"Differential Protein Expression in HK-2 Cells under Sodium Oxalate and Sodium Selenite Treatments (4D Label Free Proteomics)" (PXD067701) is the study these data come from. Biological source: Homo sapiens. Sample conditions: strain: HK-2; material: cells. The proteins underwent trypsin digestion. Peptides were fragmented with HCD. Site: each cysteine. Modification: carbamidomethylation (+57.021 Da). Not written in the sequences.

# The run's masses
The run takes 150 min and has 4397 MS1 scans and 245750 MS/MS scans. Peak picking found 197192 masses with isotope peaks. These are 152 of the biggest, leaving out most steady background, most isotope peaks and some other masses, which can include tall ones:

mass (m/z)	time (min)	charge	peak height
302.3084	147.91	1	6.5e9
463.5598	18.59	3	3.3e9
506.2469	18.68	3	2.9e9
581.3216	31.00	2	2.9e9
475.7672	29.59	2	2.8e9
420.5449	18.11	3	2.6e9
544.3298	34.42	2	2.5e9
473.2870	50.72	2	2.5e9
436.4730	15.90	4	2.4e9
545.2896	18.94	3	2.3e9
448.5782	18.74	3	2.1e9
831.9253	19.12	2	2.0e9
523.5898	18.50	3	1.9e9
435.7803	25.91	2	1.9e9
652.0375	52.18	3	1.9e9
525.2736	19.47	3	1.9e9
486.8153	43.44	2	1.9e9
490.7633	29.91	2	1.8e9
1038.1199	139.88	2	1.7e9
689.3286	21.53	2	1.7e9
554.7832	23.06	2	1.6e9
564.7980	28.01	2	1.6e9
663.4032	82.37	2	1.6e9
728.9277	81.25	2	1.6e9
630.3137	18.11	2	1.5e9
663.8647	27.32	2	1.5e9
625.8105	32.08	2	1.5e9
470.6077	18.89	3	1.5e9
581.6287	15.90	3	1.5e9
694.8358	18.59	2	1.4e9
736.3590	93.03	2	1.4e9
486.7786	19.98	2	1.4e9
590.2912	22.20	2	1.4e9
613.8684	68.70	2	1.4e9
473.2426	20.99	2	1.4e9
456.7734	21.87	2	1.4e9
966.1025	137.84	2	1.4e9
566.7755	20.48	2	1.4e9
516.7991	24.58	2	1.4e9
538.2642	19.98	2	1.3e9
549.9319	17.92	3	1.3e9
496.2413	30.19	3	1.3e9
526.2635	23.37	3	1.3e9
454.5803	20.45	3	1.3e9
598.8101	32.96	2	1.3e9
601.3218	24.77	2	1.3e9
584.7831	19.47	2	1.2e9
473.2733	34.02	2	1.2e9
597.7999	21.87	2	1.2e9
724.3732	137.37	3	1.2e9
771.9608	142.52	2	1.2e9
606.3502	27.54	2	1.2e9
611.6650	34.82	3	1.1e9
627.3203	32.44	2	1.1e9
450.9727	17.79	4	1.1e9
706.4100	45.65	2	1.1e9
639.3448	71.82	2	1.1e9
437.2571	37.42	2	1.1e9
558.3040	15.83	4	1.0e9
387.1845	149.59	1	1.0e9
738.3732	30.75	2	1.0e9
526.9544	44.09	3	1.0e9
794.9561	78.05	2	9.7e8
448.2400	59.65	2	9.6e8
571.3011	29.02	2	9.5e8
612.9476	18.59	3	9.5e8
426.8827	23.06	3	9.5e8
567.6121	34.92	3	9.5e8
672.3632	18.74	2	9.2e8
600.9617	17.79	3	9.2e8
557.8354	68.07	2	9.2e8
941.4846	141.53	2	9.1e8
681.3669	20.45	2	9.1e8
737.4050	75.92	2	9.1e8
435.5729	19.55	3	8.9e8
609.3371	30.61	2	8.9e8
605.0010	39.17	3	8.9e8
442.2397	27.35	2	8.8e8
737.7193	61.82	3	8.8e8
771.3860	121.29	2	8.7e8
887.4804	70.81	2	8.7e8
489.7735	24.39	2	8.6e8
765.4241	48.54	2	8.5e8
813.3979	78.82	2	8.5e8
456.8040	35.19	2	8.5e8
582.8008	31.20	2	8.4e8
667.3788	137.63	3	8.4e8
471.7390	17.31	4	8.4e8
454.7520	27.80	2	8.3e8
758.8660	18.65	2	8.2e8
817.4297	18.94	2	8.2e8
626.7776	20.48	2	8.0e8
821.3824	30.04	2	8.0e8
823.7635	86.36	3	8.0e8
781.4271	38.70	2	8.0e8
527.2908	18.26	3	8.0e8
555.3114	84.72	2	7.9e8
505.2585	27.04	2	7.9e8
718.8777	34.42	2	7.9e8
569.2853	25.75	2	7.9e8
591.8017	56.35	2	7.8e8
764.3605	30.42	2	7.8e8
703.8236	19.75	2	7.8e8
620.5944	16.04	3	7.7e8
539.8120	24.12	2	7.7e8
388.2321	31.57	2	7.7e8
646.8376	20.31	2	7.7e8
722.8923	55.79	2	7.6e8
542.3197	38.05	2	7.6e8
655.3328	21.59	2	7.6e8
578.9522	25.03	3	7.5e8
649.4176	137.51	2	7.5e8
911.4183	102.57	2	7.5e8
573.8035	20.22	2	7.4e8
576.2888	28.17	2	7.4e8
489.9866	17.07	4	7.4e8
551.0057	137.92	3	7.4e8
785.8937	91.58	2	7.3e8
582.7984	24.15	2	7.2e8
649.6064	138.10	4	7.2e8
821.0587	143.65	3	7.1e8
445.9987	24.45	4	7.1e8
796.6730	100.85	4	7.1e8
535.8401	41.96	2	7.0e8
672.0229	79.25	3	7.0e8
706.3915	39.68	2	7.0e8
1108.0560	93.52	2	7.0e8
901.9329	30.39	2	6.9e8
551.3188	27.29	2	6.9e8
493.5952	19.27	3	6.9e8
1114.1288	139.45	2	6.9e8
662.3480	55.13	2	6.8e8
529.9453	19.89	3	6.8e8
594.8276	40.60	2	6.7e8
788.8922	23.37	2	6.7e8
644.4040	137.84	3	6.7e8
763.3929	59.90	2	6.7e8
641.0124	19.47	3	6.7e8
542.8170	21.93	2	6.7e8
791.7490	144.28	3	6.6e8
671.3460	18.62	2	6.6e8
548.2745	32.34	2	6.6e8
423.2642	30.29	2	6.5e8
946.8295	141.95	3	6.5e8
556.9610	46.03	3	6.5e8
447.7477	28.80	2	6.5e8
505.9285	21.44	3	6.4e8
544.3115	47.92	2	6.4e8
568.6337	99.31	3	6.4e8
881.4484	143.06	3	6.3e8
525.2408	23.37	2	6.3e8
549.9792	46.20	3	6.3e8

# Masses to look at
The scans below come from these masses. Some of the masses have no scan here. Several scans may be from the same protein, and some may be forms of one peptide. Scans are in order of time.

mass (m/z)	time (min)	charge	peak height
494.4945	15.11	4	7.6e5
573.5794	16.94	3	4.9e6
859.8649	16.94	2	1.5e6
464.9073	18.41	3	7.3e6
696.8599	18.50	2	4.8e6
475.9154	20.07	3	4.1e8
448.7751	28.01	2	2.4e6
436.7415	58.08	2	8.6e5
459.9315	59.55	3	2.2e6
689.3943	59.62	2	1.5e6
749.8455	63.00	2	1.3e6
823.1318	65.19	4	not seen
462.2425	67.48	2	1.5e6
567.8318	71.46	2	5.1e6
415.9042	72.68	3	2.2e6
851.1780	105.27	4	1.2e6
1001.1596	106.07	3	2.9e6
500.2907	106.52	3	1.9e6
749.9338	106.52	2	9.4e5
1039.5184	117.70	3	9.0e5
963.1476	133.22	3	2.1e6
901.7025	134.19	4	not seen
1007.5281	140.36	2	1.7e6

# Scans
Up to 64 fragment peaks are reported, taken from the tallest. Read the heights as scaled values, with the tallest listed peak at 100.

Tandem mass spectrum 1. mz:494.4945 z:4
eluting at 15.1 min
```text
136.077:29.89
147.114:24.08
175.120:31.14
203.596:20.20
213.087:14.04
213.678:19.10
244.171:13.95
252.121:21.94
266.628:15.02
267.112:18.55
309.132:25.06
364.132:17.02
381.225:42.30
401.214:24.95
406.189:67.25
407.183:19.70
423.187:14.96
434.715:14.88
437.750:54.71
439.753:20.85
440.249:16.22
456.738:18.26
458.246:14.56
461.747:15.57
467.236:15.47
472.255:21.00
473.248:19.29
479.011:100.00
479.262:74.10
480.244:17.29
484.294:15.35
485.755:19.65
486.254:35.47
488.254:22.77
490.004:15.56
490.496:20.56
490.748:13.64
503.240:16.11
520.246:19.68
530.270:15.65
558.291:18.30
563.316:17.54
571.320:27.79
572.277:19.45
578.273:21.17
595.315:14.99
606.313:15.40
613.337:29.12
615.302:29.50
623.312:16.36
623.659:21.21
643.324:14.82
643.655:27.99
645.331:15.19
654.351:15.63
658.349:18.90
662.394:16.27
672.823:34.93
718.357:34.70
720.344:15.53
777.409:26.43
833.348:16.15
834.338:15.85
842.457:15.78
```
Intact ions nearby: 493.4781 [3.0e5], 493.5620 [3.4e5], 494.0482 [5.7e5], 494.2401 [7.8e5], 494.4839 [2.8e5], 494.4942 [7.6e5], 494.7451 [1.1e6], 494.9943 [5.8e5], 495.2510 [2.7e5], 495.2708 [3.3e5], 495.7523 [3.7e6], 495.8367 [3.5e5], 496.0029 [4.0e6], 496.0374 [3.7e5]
Best hit: GHGGPPQDNSGEALKEPER
Reliability: near certain
Fragment assignments: 175.120: y1; 401.214: y3; 658.349: y5; 842.457: y7; 486.254: y8^2+; 558.291: y10^2+; 615.302: y11^2+; 672.823: y12^2+; 309.132: b4; 406.189: b5; 203.596: b5^2+; 503.240: b6; 252.121: b6^2+; 606.313: y11-H2O^2+

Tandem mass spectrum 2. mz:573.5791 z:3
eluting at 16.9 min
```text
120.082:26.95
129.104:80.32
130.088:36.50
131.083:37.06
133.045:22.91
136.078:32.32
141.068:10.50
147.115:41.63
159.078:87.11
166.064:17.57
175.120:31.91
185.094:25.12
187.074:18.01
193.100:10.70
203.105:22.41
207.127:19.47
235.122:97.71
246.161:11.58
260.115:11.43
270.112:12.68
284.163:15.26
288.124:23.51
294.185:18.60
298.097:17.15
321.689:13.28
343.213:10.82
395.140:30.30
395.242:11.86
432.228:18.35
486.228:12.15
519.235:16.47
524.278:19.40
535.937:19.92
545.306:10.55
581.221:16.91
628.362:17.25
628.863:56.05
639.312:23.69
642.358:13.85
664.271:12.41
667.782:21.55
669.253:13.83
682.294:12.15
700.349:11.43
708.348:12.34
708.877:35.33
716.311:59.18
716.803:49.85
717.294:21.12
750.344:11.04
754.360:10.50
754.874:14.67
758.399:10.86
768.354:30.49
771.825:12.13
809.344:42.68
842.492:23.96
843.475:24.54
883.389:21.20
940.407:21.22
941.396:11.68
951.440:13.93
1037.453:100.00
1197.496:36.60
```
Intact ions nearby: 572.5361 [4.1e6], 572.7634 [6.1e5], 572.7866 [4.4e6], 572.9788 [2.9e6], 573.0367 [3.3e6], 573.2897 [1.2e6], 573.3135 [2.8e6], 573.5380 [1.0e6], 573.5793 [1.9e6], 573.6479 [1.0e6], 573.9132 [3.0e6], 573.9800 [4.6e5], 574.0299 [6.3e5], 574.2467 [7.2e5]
Best hit: TGEPHCPGDEDETFK
Reliability: near certain
Fragment assignments: 147.115: y1; 294.185: y2; 524.278: y4; 639.312: y5; 768.354: y6; 883.389: y7; 940.407: y8; 1037.453: y9; 519.235: y9^2+; 1197.496: y10; 667.782: y11^2+; 716.311: y12^2+; 809.344: y14^2+; 159.078: b2; 288.124: b3; 129.104: y1-H2O; 130.088: y1-NH3; 750.344: y6-H2O; 771.825: y13-H2O^2+; 141.068: b2-H2O; 270.112: b3-H2O; 664.271: b6-H2O; 131.083: a2; 120.082: F immonium; 133.045: C(cam) immonium

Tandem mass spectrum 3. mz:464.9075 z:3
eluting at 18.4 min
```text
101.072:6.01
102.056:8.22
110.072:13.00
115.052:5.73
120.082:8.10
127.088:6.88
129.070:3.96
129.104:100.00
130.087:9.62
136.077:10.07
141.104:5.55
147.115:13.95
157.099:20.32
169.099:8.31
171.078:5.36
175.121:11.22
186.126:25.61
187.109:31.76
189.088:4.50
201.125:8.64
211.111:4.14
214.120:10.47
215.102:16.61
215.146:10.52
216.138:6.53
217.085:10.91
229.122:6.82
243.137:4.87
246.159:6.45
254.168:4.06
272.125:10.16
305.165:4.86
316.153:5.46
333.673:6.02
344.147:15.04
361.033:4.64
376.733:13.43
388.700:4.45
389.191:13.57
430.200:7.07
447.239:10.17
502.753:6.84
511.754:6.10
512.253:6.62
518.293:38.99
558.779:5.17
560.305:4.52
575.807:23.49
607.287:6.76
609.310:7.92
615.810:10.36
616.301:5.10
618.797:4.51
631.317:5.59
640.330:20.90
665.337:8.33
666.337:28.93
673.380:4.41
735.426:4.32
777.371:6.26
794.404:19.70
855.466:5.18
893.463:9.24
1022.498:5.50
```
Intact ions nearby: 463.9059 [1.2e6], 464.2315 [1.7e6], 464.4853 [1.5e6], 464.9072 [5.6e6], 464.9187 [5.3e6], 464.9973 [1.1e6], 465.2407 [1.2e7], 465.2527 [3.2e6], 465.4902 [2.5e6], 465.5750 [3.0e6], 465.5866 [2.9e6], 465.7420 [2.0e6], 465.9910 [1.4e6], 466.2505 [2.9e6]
Best hit: GVDVEVQGPHEAR
Reliability: near certain
Fragment assignments: 175.121: y1; 246.159: y2; 512.253: y4; 609.310: y5; 305.165: y5^2+; 666.337: y6; 333.673: y6^2+; 794.404: y7; 893.463: y8; 447.239: y8^2+; 1022.498: y9; 511.754: y9^2+; 618.797: y11^2+; 157.099: b2; 272.125: b3; 777.371: y7-NH3; 388.700: y7-H2O^2+; 389.191: y7-NH3^2+; 502.753: y9-H2O^2+; 129.104: a2; 201.125: internal VE-CO; 211.111: internal VE-H2O; 229.122: internal VE; 344.147: internal DVE; 101.072: Q immonium; 102.056: E immonium; 110.072: H immonium

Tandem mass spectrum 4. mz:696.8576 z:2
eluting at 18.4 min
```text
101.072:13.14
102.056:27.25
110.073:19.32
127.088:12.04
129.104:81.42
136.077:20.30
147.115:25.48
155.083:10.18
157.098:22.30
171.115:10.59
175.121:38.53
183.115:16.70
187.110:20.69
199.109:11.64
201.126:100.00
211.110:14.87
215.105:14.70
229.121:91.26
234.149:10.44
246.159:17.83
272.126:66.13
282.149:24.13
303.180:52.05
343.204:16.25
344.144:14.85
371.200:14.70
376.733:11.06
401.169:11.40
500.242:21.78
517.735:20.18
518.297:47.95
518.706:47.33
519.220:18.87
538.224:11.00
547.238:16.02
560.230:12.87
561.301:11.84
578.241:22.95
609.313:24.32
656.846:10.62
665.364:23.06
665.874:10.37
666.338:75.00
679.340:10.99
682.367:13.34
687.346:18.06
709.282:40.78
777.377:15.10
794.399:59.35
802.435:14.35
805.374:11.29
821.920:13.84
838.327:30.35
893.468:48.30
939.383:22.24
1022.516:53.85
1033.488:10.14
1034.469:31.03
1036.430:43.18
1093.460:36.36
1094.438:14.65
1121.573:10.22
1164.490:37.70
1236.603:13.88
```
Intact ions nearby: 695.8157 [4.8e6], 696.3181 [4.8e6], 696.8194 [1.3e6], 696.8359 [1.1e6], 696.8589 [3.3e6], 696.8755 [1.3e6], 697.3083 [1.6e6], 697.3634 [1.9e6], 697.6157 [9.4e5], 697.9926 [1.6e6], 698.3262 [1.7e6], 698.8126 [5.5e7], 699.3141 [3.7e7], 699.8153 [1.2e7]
Same neutral mass as scan 3, at another charge and at about the same time. Recurring here: that scan's b3, y1, y2, y5, y6, y7, y8 and y9.
Best hit: GVDVEVQGPHEAR
Reliability: near certain
Fragment assignments: 175.121: y1; 246.159: y2; 609.313: y5; 666.338: y6; 794.399: y7; 893.468: y8; 1022.516: y9; 1121.573: y10; 561.301: y10^2+; 1236.603: y11; 157.098: b2; 272.126: b3; 371.200: b4; 500.242: b5; 777.377: y7-NH3; 129.104: a2; 343.204: a4; 101.072: Q immonium; 102.056: E immonium; 110.073: H immonium

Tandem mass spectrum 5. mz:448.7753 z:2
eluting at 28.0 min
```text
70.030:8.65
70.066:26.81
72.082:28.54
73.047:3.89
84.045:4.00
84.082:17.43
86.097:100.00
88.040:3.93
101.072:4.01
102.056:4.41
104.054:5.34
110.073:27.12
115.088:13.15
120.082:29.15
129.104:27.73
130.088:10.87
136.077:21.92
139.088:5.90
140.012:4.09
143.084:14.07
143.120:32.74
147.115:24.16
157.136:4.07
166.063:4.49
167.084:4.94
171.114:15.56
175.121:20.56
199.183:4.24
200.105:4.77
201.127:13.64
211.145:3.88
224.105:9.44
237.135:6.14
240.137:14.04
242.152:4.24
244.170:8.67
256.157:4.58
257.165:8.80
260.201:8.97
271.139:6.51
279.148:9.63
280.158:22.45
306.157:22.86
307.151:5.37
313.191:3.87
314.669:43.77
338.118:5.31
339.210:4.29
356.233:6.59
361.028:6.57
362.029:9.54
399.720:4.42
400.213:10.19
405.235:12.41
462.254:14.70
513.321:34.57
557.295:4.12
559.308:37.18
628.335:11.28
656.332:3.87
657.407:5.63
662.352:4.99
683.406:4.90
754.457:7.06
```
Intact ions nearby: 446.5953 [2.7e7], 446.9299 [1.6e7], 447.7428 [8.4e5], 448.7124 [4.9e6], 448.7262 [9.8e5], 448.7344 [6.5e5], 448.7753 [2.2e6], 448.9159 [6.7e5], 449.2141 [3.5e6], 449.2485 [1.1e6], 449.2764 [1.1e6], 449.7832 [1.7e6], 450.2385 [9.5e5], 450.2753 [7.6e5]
Best hit: AAAGLPGLAR
Reliability: toss-up
Fragment assignments: 175.121: y1; 513.321: y5; 257.165: y5^2+; 754.457: y8; 143.084: b2; 271.139: b4; 115.088: a2; 200.105: internal AAG; 242.152: internal AGL; 313.191: internal AAGL; 70.066: P immonium; 86.097: L/I immonium

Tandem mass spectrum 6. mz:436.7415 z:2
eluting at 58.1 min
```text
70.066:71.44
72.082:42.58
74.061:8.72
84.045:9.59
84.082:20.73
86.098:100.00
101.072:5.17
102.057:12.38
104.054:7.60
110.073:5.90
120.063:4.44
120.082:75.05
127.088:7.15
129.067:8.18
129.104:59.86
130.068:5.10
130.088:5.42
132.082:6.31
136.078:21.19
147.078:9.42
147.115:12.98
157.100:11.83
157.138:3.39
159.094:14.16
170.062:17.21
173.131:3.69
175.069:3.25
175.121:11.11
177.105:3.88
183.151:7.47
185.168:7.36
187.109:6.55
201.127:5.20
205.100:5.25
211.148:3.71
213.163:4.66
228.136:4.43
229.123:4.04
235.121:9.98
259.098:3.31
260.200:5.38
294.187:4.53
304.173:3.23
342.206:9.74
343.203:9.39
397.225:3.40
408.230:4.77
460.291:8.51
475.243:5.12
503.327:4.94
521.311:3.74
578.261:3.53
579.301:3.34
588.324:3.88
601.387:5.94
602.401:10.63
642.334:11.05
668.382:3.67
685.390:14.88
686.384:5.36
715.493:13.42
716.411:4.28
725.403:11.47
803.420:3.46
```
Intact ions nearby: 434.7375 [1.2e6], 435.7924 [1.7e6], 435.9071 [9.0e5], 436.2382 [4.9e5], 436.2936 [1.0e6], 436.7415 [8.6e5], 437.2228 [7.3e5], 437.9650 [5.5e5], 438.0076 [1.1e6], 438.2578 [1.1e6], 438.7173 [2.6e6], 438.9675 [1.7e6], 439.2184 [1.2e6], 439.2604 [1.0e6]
Best hit: FGFIFNK
Reliability: likely
Fragment assignments: 147.115: y1; 408.230: y3; 521.311: y4; 668.382: y5; 725.403: y6; 205.100: b2; 129.104: y1-H2O; 130.088: y1-NH3; 177.105: a2; 84.082: K-NH3 immonium; 86.098: L/I immonium; 120.082: F immonium

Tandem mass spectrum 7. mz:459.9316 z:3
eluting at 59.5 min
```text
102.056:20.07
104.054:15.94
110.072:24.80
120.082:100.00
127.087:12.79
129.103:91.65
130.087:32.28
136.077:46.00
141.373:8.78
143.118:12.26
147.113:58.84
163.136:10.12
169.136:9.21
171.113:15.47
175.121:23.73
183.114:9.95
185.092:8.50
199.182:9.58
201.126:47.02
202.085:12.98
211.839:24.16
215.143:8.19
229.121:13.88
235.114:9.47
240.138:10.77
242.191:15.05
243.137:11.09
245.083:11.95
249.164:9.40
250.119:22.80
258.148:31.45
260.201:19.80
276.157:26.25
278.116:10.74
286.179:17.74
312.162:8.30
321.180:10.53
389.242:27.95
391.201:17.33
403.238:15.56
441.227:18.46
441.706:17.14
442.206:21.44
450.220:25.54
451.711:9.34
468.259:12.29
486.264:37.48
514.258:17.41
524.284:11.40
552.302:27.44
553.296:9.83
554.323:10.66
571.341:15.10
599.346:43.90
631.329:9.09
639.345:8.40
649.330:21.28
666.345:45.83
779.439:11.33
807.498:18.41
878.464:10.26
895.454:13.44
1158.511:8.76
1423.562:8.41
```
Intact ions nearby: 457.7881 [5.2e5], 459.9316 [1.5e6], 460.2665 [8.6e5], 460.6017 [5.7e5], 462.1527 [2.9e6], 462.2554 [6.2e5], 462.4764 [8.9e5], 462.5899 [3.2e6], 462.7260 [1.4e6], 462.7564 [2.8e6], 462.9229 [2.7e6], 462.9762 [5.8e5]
Best hit: LKEDILNYLEK
Reliability: near certain
Fragment assignments: 147.113: y1; 276.157: y2; 389.242: y3; 552.302: y4; 666.345: y5; 779.439: y6; 242.191: b2; 486.264: b4; 599.346: b5; 129.103: y1-H2O; 130.087: y1-NH3; 258.148: y2-H2O; 649.330: y5-NH3; 235.114: b4-NH3^2+; 391.201: internal LNY; 102.056: E immonium; 136.077: Y immonium

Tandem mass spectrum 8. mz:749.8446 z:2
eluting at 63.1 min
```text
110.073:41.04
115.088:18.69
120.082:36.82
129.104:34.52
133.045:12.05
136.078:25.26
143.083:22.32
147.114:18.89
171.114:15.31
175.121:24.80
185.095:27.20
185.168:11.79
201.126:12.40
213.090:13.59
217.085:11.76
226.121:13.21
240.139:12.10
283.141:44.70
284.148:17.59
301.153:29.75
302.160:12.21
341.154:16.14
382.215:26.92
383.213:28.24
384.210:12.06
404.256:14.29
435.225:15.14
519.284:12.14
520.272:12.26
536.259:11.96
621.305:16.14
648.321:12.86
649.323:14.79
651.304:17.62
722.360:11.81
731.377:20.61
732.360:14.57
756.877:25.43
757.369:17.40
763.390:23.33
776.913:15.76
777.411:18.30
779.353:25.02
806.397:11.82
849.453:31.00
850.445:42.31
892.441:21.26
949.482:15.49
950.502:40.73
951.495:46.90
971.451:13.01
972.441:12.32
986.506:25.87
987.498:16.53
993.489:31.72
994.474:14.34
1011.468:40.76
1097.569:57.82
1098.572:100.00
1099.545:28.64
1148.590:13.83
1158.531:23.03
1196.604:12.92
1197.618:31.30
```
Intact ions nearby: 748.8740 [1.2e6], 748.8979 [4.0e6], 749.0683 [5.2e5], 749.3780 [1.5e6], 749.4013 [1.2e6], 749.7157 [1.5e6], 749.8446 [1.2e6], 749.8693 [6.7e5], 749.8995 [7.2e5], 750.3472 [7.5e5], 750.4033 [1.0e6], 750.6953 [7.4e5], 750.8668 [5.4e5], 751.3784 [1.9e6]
Best hit: DPQFGDAFWNSSK
Reliability: very likely
Fragment assignments: 147.114: y1; 435.225: y4; 621.305: y5; 1011.468: y9; 1158.531: y10; 213.090: b2; 341.154: b3; 129.104: y1-H2O; 185.095: a2; 120.082: F immonium

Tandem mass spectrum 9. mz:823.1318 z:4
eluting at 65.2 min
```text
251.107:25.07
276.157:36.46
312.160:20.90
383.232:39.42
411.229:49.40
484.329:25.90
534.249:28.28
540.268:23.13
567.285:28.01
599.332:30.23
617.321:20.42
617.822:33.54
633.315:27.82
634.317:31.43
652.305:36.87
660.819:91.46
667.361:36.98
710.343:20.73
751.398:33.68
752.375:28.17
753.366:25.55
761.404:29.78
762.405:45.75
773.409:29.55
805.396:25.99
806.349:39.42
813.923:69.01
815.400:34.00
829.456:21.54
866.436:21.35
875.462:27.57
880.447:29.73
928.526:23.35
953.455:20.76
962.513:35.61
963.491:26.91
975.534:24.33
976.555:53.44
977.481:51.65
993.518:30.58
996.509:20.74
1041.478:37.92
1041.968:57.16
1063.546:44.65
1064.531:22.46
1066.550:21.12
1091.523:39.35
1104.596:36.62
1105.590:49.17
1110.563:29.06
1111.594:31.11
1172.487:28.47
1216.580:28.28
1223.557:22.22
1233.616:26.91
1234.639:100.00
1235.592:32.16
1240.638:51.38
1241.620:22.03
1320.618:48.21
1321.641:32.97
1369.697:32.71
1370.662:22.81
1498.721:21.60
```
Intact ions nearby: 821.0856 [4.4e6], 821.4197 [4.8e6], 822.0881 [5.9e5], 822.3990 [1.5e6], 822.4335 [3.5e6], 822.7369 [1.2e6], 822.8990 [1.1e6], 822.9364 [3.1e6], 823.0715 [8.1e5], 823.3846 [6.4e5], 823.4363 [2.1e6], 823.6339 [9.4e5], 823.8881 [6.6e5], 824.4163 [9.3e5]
Best hit: ANDGGLAAGAPAMHMASYGPEPCTDNSDSLIAK
Reliability: toss-up
Fragment assignments: 1063.546: y10; 1223.557: y11; 1320.618: y12; 660.819: y12^2+; 829.456: y8-H2O; 652.305: b8-H2O

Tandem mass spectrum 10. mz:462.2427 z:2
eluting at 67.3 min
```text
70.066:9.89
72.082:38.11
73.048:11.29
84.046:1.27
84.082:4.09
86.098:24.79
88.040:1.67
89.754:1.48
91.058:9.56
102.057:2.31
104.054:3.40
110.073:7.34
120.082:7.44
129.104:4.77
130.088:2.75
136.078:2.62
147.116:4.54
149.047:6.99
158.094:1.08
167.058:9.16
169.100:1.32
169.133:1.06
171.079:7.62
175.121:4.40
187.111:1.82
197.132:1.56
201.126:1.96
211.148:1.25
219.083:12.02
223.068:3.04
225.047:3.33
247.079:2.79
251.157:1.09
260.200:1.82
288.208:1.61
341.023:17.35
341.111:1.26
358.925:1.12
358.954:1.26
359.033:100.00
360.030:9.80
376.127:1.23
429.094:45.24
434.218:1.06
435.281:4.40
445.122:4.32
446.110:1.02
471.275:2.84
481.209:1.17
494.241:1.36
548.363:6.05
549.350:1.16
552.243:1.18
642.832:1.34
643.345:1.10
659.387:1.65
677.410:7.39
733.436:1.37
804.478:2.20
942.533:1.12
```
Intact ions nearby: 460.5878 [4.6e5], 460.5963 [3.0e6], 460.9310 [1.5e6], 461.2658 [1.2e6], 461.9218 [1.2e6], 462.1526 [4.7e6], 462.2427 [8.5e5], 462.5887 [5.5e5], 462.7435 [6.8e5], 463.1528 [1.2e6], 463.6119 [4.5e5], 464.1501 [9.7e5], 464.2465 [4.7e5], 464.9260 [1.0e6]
Best hit: DMEIFLR
Reliability: toss-up
Fragment assignments: 175.121: y1; 288.208: y2; 435.281: y3; 548.363: y4; 677.410: y5; 247.079: b2; 376.127: b3; 158.094: y1-NH3; 88.040: a1; 219.083: a2; 84.046: E-H2O immonium; 86.098: L/I immonium; 102.057: E immonium; 104.054: M immonium; 120.082: F immonium

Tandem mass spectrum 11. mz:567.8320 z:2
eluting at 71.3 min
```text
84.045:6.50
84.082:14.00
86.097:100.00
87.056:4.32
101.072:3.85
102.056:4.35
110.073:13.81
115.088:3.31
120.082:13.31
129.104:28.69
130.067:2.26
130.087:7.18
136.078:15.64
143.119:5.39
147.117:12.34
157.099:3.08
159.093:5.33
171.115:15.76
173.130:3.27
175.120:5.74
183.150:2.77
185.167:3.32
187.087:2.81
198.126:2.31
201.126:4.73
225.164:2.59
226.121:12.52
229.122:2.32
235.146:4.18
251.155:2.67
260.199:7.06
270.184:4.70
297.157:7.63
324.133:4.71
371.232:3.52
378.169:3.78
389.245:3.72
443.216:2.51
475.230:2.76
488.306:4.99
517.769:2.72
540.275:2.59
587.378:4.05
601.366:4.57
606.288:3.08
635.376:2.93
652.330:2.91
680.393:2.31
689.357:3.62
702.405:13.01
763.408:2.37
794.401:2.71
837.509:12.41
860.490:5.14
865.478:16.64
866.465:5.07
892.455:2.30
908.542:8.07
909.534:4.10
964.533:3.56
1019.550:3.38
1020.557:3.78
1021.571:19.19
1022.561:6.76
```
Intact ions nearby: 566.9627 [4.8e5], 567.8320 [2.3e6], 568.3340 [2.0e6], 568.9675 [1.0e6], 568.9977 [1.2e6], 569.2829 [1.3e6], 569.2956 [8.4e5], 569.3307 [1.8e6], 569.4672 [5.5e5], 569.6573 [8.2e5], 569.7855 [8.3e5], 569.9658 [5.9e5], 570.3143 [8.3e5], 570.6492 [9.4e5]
Best hit: IGVYDVVELK
Reliability: near certain
Fragment assignments: 147.117: y1; 260.199: y2; 389.245: y3; 488.306: y4; 587.378: y5; 702.405: y6; 865.478: y7; 964.533: y8; 1021.571: y9; 171.115: b2; 270.184: b3; 129.104: y1-H2O; 130.087: y1-NH3; 371.232: y3-H2O; 143.119: a2; 157.099: internal GV; 201.126: internal VE-CO; 229.122: internal VE; 378.169: internal VYD; 443.216: internal DVVE; 84.045: E-H2O immonium; 84.082: K-NH3 immonium; 86.097: L/I immonium; 102.056: E immonium; 136.078: Y immonium

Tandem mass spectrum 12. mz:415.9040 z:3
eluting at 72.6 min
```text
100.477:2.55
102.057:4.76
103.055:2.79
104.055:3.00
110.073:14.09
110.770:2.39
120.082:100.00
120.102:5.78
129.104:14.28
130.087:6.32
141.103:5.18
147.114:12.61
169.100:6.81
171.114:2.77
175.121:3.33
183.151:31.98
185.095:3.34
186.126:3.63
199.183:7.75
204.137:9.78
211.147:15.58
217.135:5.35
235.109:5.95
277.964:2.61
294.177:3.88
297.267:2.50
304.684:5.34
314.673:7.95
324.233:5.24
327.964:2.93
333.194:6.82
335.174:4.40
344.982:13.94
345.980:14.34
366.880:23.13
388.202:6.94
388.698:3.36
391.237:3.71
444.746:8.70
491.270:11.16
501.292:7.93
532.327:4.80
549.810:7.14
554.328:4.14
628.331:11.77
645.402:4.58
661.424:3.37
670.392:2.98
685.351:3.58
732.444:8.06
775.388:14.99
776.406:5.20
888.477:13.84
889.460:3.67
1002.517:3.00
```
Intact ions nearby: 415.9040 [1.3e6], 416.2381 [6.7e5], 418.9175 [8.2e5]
Best hit: FPIIFHGVMGK
Reliability: near certain
Fragment assignments: 147.114: y1; 204.137: y2; 335.174: y3; 491.270: y5; 628.331: y6; 314.673: y6^2+; 775.388: y7; 388.202: y7^2+; 888.477: y8; 444.746: y8^2+; 501.292: y9^2+; 549.810: y10^2+; 366.880: y10^3+; 129.104: y1-H2O; 130.087: y1-NH3; 186.126: y2-H2O; 217.135: a2; 183.151: internal PI-CO; 211.147: internal PI; 324.233: internal PII; 104.055: M immonium; 110.073: H immonium; 120.082: F immonium

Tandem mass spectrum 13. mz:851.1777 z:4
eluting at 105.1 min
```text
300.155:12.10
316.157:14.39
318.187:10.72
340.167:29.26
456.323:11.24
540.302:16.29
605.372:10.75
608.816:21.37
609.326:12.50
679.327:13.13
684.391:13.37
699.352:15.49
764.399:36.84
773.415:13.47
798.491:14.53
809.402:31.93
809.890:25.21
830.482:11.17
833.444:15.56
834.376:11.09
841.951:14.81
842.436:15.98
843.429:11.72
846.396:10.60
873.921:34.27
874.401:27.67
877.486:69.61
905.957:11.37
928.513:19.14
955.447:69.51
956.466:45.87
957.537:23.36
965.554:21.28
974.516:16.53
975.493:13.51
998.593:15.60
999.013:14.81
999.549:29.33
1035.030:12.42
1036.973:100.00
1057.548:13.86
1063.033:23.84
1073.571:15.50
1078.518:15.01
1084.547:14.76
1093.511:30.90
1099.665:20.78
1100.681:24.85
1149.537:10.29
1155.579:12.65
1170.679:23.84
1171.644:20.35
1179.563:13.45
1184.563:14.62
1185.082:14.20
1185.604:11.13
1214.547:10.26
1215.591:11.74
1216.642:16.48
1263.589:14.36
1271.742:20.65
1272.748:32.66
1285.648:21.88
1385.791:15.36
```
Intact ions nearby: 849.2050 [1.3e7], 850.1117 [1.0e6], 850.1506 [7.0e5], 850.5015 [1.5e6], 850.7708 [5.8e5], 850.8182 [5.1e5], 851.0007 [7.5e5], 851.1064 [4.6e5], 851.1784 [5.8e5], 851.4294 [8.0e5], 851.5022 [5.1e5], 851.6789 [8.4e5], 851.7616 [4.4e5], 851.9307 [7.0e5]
Best hit: SHPTILDIPNQLYYEGELQACADVVDRER
Reliability: very likely
Fragment assignments: 773.415: y6; 809.402: y14^2+; 873.921: y15^2+; 955.447: y16^2+; 1036.973: y17^2+; 1093.511: y18^2+; 1214.547: y20^2+; 764.399: b7; 877.486: b8; 974.516: b9; 1216.642: b11; 608.816: b11^2+; 300.155: internal GEL; 540.302: internal PTILD

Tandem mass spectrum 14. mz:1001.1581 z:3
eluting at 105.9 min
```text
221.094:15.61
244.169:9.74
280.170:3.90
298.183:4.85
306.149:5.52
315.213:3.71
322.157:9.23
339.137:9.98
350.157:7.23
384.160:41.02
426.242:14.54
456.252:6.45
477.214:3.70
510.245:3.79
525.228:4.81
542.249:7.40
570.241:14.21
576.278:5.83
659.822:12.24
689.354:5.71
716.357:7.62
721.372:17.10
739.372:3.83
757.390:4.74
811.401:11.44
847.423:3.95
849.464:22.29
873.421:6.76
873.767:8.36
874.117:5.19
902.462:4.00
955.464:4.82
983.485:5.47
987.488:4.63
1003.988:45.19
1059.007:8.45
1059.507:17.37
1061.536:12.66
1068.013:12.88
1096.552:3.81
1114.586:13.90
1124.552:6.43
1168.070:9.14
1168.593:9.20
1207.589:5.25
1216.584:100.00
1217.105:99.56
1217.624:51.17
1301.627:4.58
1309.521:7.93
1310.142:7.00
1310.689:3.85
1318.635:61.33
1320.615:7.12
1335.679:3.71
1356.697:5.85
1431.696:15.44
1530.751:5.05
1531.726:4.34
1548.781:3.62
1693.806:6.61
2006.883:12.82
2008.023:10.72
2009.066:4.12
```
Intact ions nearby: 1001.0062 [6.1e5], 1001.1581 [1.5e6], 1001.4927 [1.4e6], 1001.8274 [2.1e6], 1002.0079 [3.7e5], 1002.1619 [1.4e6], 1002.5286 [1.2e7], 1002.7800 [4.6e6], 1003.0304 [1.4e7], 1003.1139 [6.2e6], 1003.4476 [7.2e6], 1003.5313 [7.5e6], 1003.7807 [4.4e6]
Best hit: GYYWPSIQPSEYVLPCPDKPGFSASR
Reliability: near certain
Fragment assignments: 721.372: y7; 849.464: y8; 1061.536: y10; 1318.635: y12; 659.822: y12^2+; 1431.696: y13; 716.357: y13^2+; 1530.751: y14; 1693.806: y15; 847.423: y15^2+; 955.464: y17^2+; 1003.988: y18^2+; 1068.013: y19^2+; 1124.552: y20^2+; 1168.070: y21^2+; 1216.584: y22^2+; 221.094: b2; 384.160: b3; 570.241: b4; 757.390: y14-NH3^2+; 1059.007: y19-H2O^2+; 1059.507: y19-NH3^2+; 1207.589: y22-H2O^2+; 689.354: internal PSEYVL

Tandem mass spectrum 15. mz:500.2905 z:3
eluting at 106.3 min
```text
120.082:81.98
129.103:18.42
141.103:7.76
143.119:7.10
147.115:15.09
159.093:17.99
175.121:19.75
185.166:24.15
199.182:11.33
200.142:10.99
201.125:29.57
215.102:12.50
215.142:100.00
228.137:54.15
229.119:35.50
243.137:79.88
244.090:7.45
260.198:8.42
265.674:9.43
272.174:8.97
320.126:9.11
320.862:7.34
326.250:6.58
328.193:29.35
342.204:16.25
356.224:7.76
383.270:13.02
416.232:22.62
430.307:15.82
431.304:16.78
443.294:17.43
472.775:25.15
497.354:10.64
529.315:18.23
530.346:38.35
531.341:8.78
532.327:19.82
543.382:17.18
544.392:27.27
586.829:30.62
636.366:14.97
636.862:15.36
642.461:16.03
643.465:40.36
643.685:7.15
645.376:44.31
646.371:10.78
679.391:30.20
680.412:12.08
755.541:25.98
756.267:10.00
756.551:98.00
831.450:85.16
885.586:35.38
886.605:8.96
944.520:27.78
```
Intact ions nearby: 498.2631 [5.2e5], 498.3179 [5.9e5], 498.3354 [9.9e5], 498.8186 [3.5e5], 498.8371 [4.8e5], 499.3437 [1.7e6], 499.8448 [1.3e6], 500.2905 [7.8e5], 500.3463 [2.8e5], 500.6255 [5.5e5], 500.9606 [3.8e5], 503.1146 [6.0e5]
Best hit: GGLVDLLWDGGLKR
Reliability: near certain
Fragment assignments: 175.121: y1; 530.346: y5; 265.674: y5^2+; 645.376: y6; 831.450: y7; 416.232: y7^2+; 472.775: y8^2+; 529.315: y9^2+; 586.829: y10^2+; 636.366: y11^2+; 228.137: b3; 200.142: a3; 328.193: internal LVD; 342.204: internal DLL; 159.093: W immonium; 636.862: y11^2+ M+1

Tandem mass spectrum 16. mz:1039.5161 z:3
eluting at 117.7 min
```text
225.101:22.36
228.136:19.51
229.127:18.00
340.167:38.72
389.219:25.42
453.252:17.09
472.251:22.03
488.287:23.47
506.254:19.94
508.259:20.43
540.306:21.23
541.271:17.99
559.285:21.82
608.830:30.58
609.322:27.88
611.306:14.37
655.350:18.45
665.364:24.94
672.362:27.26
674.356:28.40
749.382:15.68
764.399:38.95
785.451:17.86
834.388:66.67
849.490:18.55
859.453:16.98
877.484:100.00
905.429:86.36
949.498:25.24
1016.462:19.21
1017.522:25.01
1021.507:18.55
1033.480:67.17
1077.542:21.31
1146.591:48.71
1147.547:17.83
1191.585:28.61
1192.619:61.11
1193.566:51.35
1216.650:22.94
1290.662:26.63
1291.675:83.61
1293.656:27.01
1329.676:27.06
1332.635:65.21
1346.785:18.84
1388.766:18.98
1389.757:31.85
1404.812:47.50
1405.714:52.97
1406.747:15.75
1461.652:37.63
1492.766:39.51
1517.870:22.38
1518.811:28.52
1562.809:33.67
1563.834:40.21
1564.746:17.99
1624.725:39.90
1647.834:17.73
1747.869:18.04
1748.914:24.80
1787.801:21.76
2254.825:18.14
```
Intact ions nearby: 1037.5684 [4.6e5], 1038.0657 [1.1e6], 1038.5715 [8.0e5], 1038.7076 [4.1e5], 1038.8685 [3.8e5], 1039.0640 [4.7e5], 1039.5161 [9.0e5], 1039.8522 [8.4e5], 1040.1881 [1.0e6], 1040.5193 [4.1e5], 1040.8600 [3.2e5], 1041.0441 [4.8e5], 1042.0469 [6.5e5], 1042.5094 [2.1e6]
Relative to scan 13, this peptide measures about 285.16 Da lighter. Recurring here: that scan's b7, b8, b11 and b11^2+.
Best hit: SHPTILDIPNQLYYEGELQACADVVDR
Reliability: near certain
Fragment assignments: 389.219: y3; 488.287: y4; 674.356: y6; 834.388: y7; 905.429: y8; 1033.480: y9; 1146.591: y10; 1332.635: y12; 1461.652: y13; 1624.725: y14; 1787.801: y15; 225.101: b2; 764.399: b7; 877.484: b8; 1216.650: b11; 608.830: b11^2+; 665.364: b12^2+; 1492.766: b13; 1016.462: y9-NH3; 849.490: a8; 340.167: internal PNQ; 453.252: internal IPNQ; 540.306: internal PTILD

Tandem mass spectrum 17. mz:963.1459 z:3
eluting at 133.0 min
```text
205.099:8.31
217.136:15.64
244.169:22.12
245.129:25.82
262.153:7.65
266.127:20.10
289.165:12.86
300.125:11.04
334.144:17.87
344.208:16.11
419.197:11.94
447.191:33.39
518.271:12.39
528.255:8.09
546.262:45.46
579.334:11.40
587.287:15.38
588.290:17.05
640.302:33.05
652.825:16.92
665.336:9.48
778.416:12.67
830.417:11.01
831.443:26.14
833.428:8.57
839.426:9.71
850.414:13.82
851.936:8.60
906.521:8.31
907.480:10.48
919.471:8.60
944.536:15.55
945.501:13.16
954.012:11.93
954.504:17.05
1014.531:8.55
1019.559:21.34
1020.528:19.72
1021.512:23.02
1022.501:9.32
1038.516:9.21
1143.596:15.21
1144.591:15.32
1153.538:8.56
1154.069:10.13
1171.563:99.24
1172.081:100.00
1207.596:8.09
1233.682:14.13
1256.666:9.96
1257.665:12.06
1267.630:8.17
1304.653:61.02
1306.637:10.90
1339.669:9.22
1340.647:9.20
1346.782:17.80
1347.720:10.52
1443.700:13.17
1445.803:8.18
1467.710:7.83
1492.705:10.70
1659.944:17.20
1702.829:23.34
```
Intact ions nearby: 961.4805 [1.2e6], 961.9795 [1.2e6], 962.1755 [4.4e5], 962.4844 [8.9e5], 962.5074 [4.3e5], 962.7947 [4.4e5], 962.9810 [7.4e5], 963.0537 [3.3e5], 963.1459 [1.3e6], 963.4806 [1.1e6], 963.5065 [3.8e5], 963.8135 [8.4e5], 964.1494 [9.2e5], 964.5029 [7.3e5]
Best hit: SDPFVPPAASSEPLSTPWNELNYVGGR
Reliability: very likely
Fragment assignments: 289.165: y3; 665.336: y6; 778.416: y7; 907.480: y8; 1021.512: y9; 1207.596: y10; 1304.653: y11; 652.825: y11^2+; 1492.705: y13; 1702.829: y15; 851.936: y15^2+; 1171.563: y22^2+; 300.125: b3; 447.191: b4; 546.262: b5; 528.255: b5-H2O; 419.197: a4

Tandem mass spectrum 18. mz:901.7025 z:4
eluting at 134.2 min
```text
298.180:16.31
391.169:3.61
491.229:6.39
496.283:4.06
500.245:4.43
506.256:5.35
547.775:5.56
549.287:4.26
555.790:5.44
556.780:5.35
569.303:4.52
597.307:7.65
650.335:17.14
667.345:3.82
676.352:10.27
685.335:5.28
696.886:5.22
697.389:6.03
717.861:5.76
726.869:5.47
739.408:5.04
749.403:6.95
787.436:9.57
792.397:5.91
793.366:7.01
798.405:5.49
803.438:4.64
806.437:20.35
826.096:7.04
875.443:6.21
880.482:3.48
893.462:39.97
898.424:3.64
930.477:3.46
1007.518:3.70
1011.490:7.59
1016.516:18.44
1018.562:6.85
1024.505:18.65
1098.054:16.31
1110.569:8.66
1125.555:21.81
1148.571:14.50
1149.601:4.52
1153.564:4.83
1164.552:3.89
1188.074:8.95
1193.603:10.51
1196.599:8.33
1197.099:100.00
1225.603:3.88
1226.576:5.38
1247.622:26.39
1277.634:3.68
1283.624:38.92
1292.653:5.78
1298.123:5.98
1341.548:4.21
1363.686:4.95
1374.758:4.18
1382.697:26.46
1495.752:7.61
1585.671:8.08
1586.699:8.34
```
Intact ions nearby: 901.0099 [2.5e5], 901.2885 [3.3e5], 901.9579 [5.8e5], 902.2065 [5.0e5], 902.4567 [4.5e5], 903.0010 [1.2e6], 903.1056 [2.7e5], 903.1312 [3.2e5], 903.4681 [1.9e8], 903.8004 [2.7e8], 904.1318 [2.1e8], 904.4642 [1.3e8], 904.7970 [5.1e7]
Best hit: SYPFVLSANLHGGSLVVNYPFDDDEQGLATYSK
Reliability: toss-up
Fragment assignments: 569.303: y5; 739.408: y7; 1226.576: y11; 793.366: y14^2+; 1188.074: y22^2+

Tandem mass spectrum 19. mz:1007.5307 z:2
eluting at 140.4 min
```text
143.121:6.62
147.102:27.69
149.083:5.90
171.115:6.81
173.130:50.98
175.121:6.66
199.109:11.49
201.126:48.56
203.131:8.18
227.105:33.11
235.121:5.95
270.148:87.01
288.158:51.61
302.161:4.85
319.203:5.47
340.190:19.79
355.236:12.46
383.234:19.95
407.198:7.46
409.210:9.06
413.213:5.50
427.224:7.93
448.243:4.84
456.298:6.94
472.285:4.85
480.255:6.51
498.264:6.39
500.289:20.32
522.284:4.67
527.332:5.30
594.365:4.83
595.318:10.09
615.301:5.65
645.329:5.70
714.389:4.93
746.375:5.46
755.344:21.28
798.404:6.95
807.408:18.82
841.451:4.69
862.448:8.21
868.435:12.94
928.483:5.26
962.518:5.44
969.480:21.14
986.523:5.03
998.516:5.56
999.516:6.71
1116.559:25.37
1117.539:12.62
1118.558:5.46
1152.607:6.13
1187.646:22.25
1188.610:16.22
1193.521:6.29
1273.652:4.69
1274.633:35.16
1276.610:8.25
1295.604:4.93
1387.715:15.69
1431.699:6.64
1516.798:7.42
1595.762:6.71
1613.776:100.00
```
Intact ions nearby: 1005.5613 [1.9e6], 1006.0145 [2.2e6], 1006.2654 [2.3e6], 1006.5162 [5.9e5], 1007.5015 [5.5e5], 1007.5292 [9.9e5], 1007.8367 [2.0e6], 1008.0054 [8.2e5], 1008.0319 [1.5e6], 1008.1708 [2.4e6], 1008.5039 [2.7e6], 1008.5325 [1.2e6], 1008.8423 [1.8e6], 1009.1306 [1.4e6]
Best hit: SISIPELSAFTLCFEATK
Reliability: near certain
Fragment assignments: 319.203: y3; 448.243: y4; 595.318: y5; 755.344: y6; 868.435: y7; 969.480: y8; 1116.559: y9; 1274.633: y11; 1387.715: y12; 1613.776: y14; 807.408: y14^2+; 201.126: b2; 288.158: b3; 1595.762: y14-H2O; 798.404: y14-H2O^2+; 270.148: b3-H2O; 383.234: b4-H2O; 173.130: a2; 998.516: prec-H2O^2+; 199.109: internal PE-CO; 227.105: internal PE; 340.190: internal IPE; 407.198: internal SAFT; 427.224: internal SIPE; 498.264: internal PELSA; 645.329: internal PELSAF

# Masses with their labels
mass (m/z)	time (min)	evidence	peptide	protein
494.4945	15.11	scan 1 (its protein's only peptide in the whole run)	GHGGPPQDNSGEALKEPER	DENND2D (rests on one peptide)
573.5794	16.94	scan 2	TGEPHCPGDEDETFK	CPD
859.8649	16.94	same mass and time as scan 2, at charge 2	TGEPHCPGDEDETFK	CPD
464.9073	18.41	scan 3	GVDVEVQGPHEAR	MOV10
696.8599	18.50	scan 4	GVDVEVQGPHEAR	MOV10
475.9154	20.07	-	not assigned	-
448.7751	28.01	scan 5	AAAGLPGLAR (only a guess)	CPD, if the peptide is right
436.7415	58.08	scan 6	FGFIFNK (uncertain)	-
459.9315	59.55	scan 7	LKEDILNYLEK	DBT
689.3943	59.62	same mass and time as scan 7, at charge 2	LKEDILNYLEK	DBT
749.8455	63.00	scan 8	DPQFGDAFWNSSK	GPAT4
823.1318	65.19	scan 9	ANDGGLAAGAPAMHMASYGPEPCTDNSDSLIAK (uncertain)	AKAP8, if the peptide is right
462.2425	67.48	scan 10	DMEIFLR (uncertain)	CPD, if the peptide is right
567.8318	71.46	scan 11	IGVYDVVELK	CPSF7
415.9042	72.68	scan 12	FPIIFHGVMGK	MOV10
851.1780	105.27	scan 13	SHPTILDIPNQLYYEGELQACADVVDRER	MOV10
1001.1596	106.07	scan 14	GYYWPSIQPSEYVLPCPDKPGFSASR	ADGRG6
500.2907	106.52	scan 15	GGLVDLLWDGGLKR	GPAT4
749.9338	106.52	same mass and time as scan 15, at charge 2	GGLVDLLWDGGLKR	GPAT4
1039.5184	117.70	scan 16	SHPTILDIPNQLYYEGELQACADVVDR	MOV10
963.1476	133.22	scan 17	SDPFVPPAASSEPLSTPWNELNYVGGR	AKAP8
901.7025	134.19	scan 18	SYPFVLSANLHGGSLVVNYPFDDDEQGLATYSK (uncertain)	CPD, if the peptide is right
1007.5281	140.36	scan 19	SISIPELSAFTLCFEATK	ADGRG6

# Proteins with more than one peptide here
- Scans 3, 4, 12, 13 and 16: 4 peptides of Helicase MOV-10 (MOV10, Q9HCE1). These scans cover residues 123-135, 734-762 and 774-784 of its 1003 residues.
- Scans 8 and 15: 2 peptides of Glycerol-3-phosphate acyltransferase 4 (GPAT4, Q86UL3). These scans cover residues 353-365 and 414-427 of its 456 residues.
- Scans 14 and 19: 2 peptides of Adhesion G-protein coupled receptor G6 (ADGRG6, Q86SQ4). These scans cover residues 174-191 and 533-558 of its 1221 residues.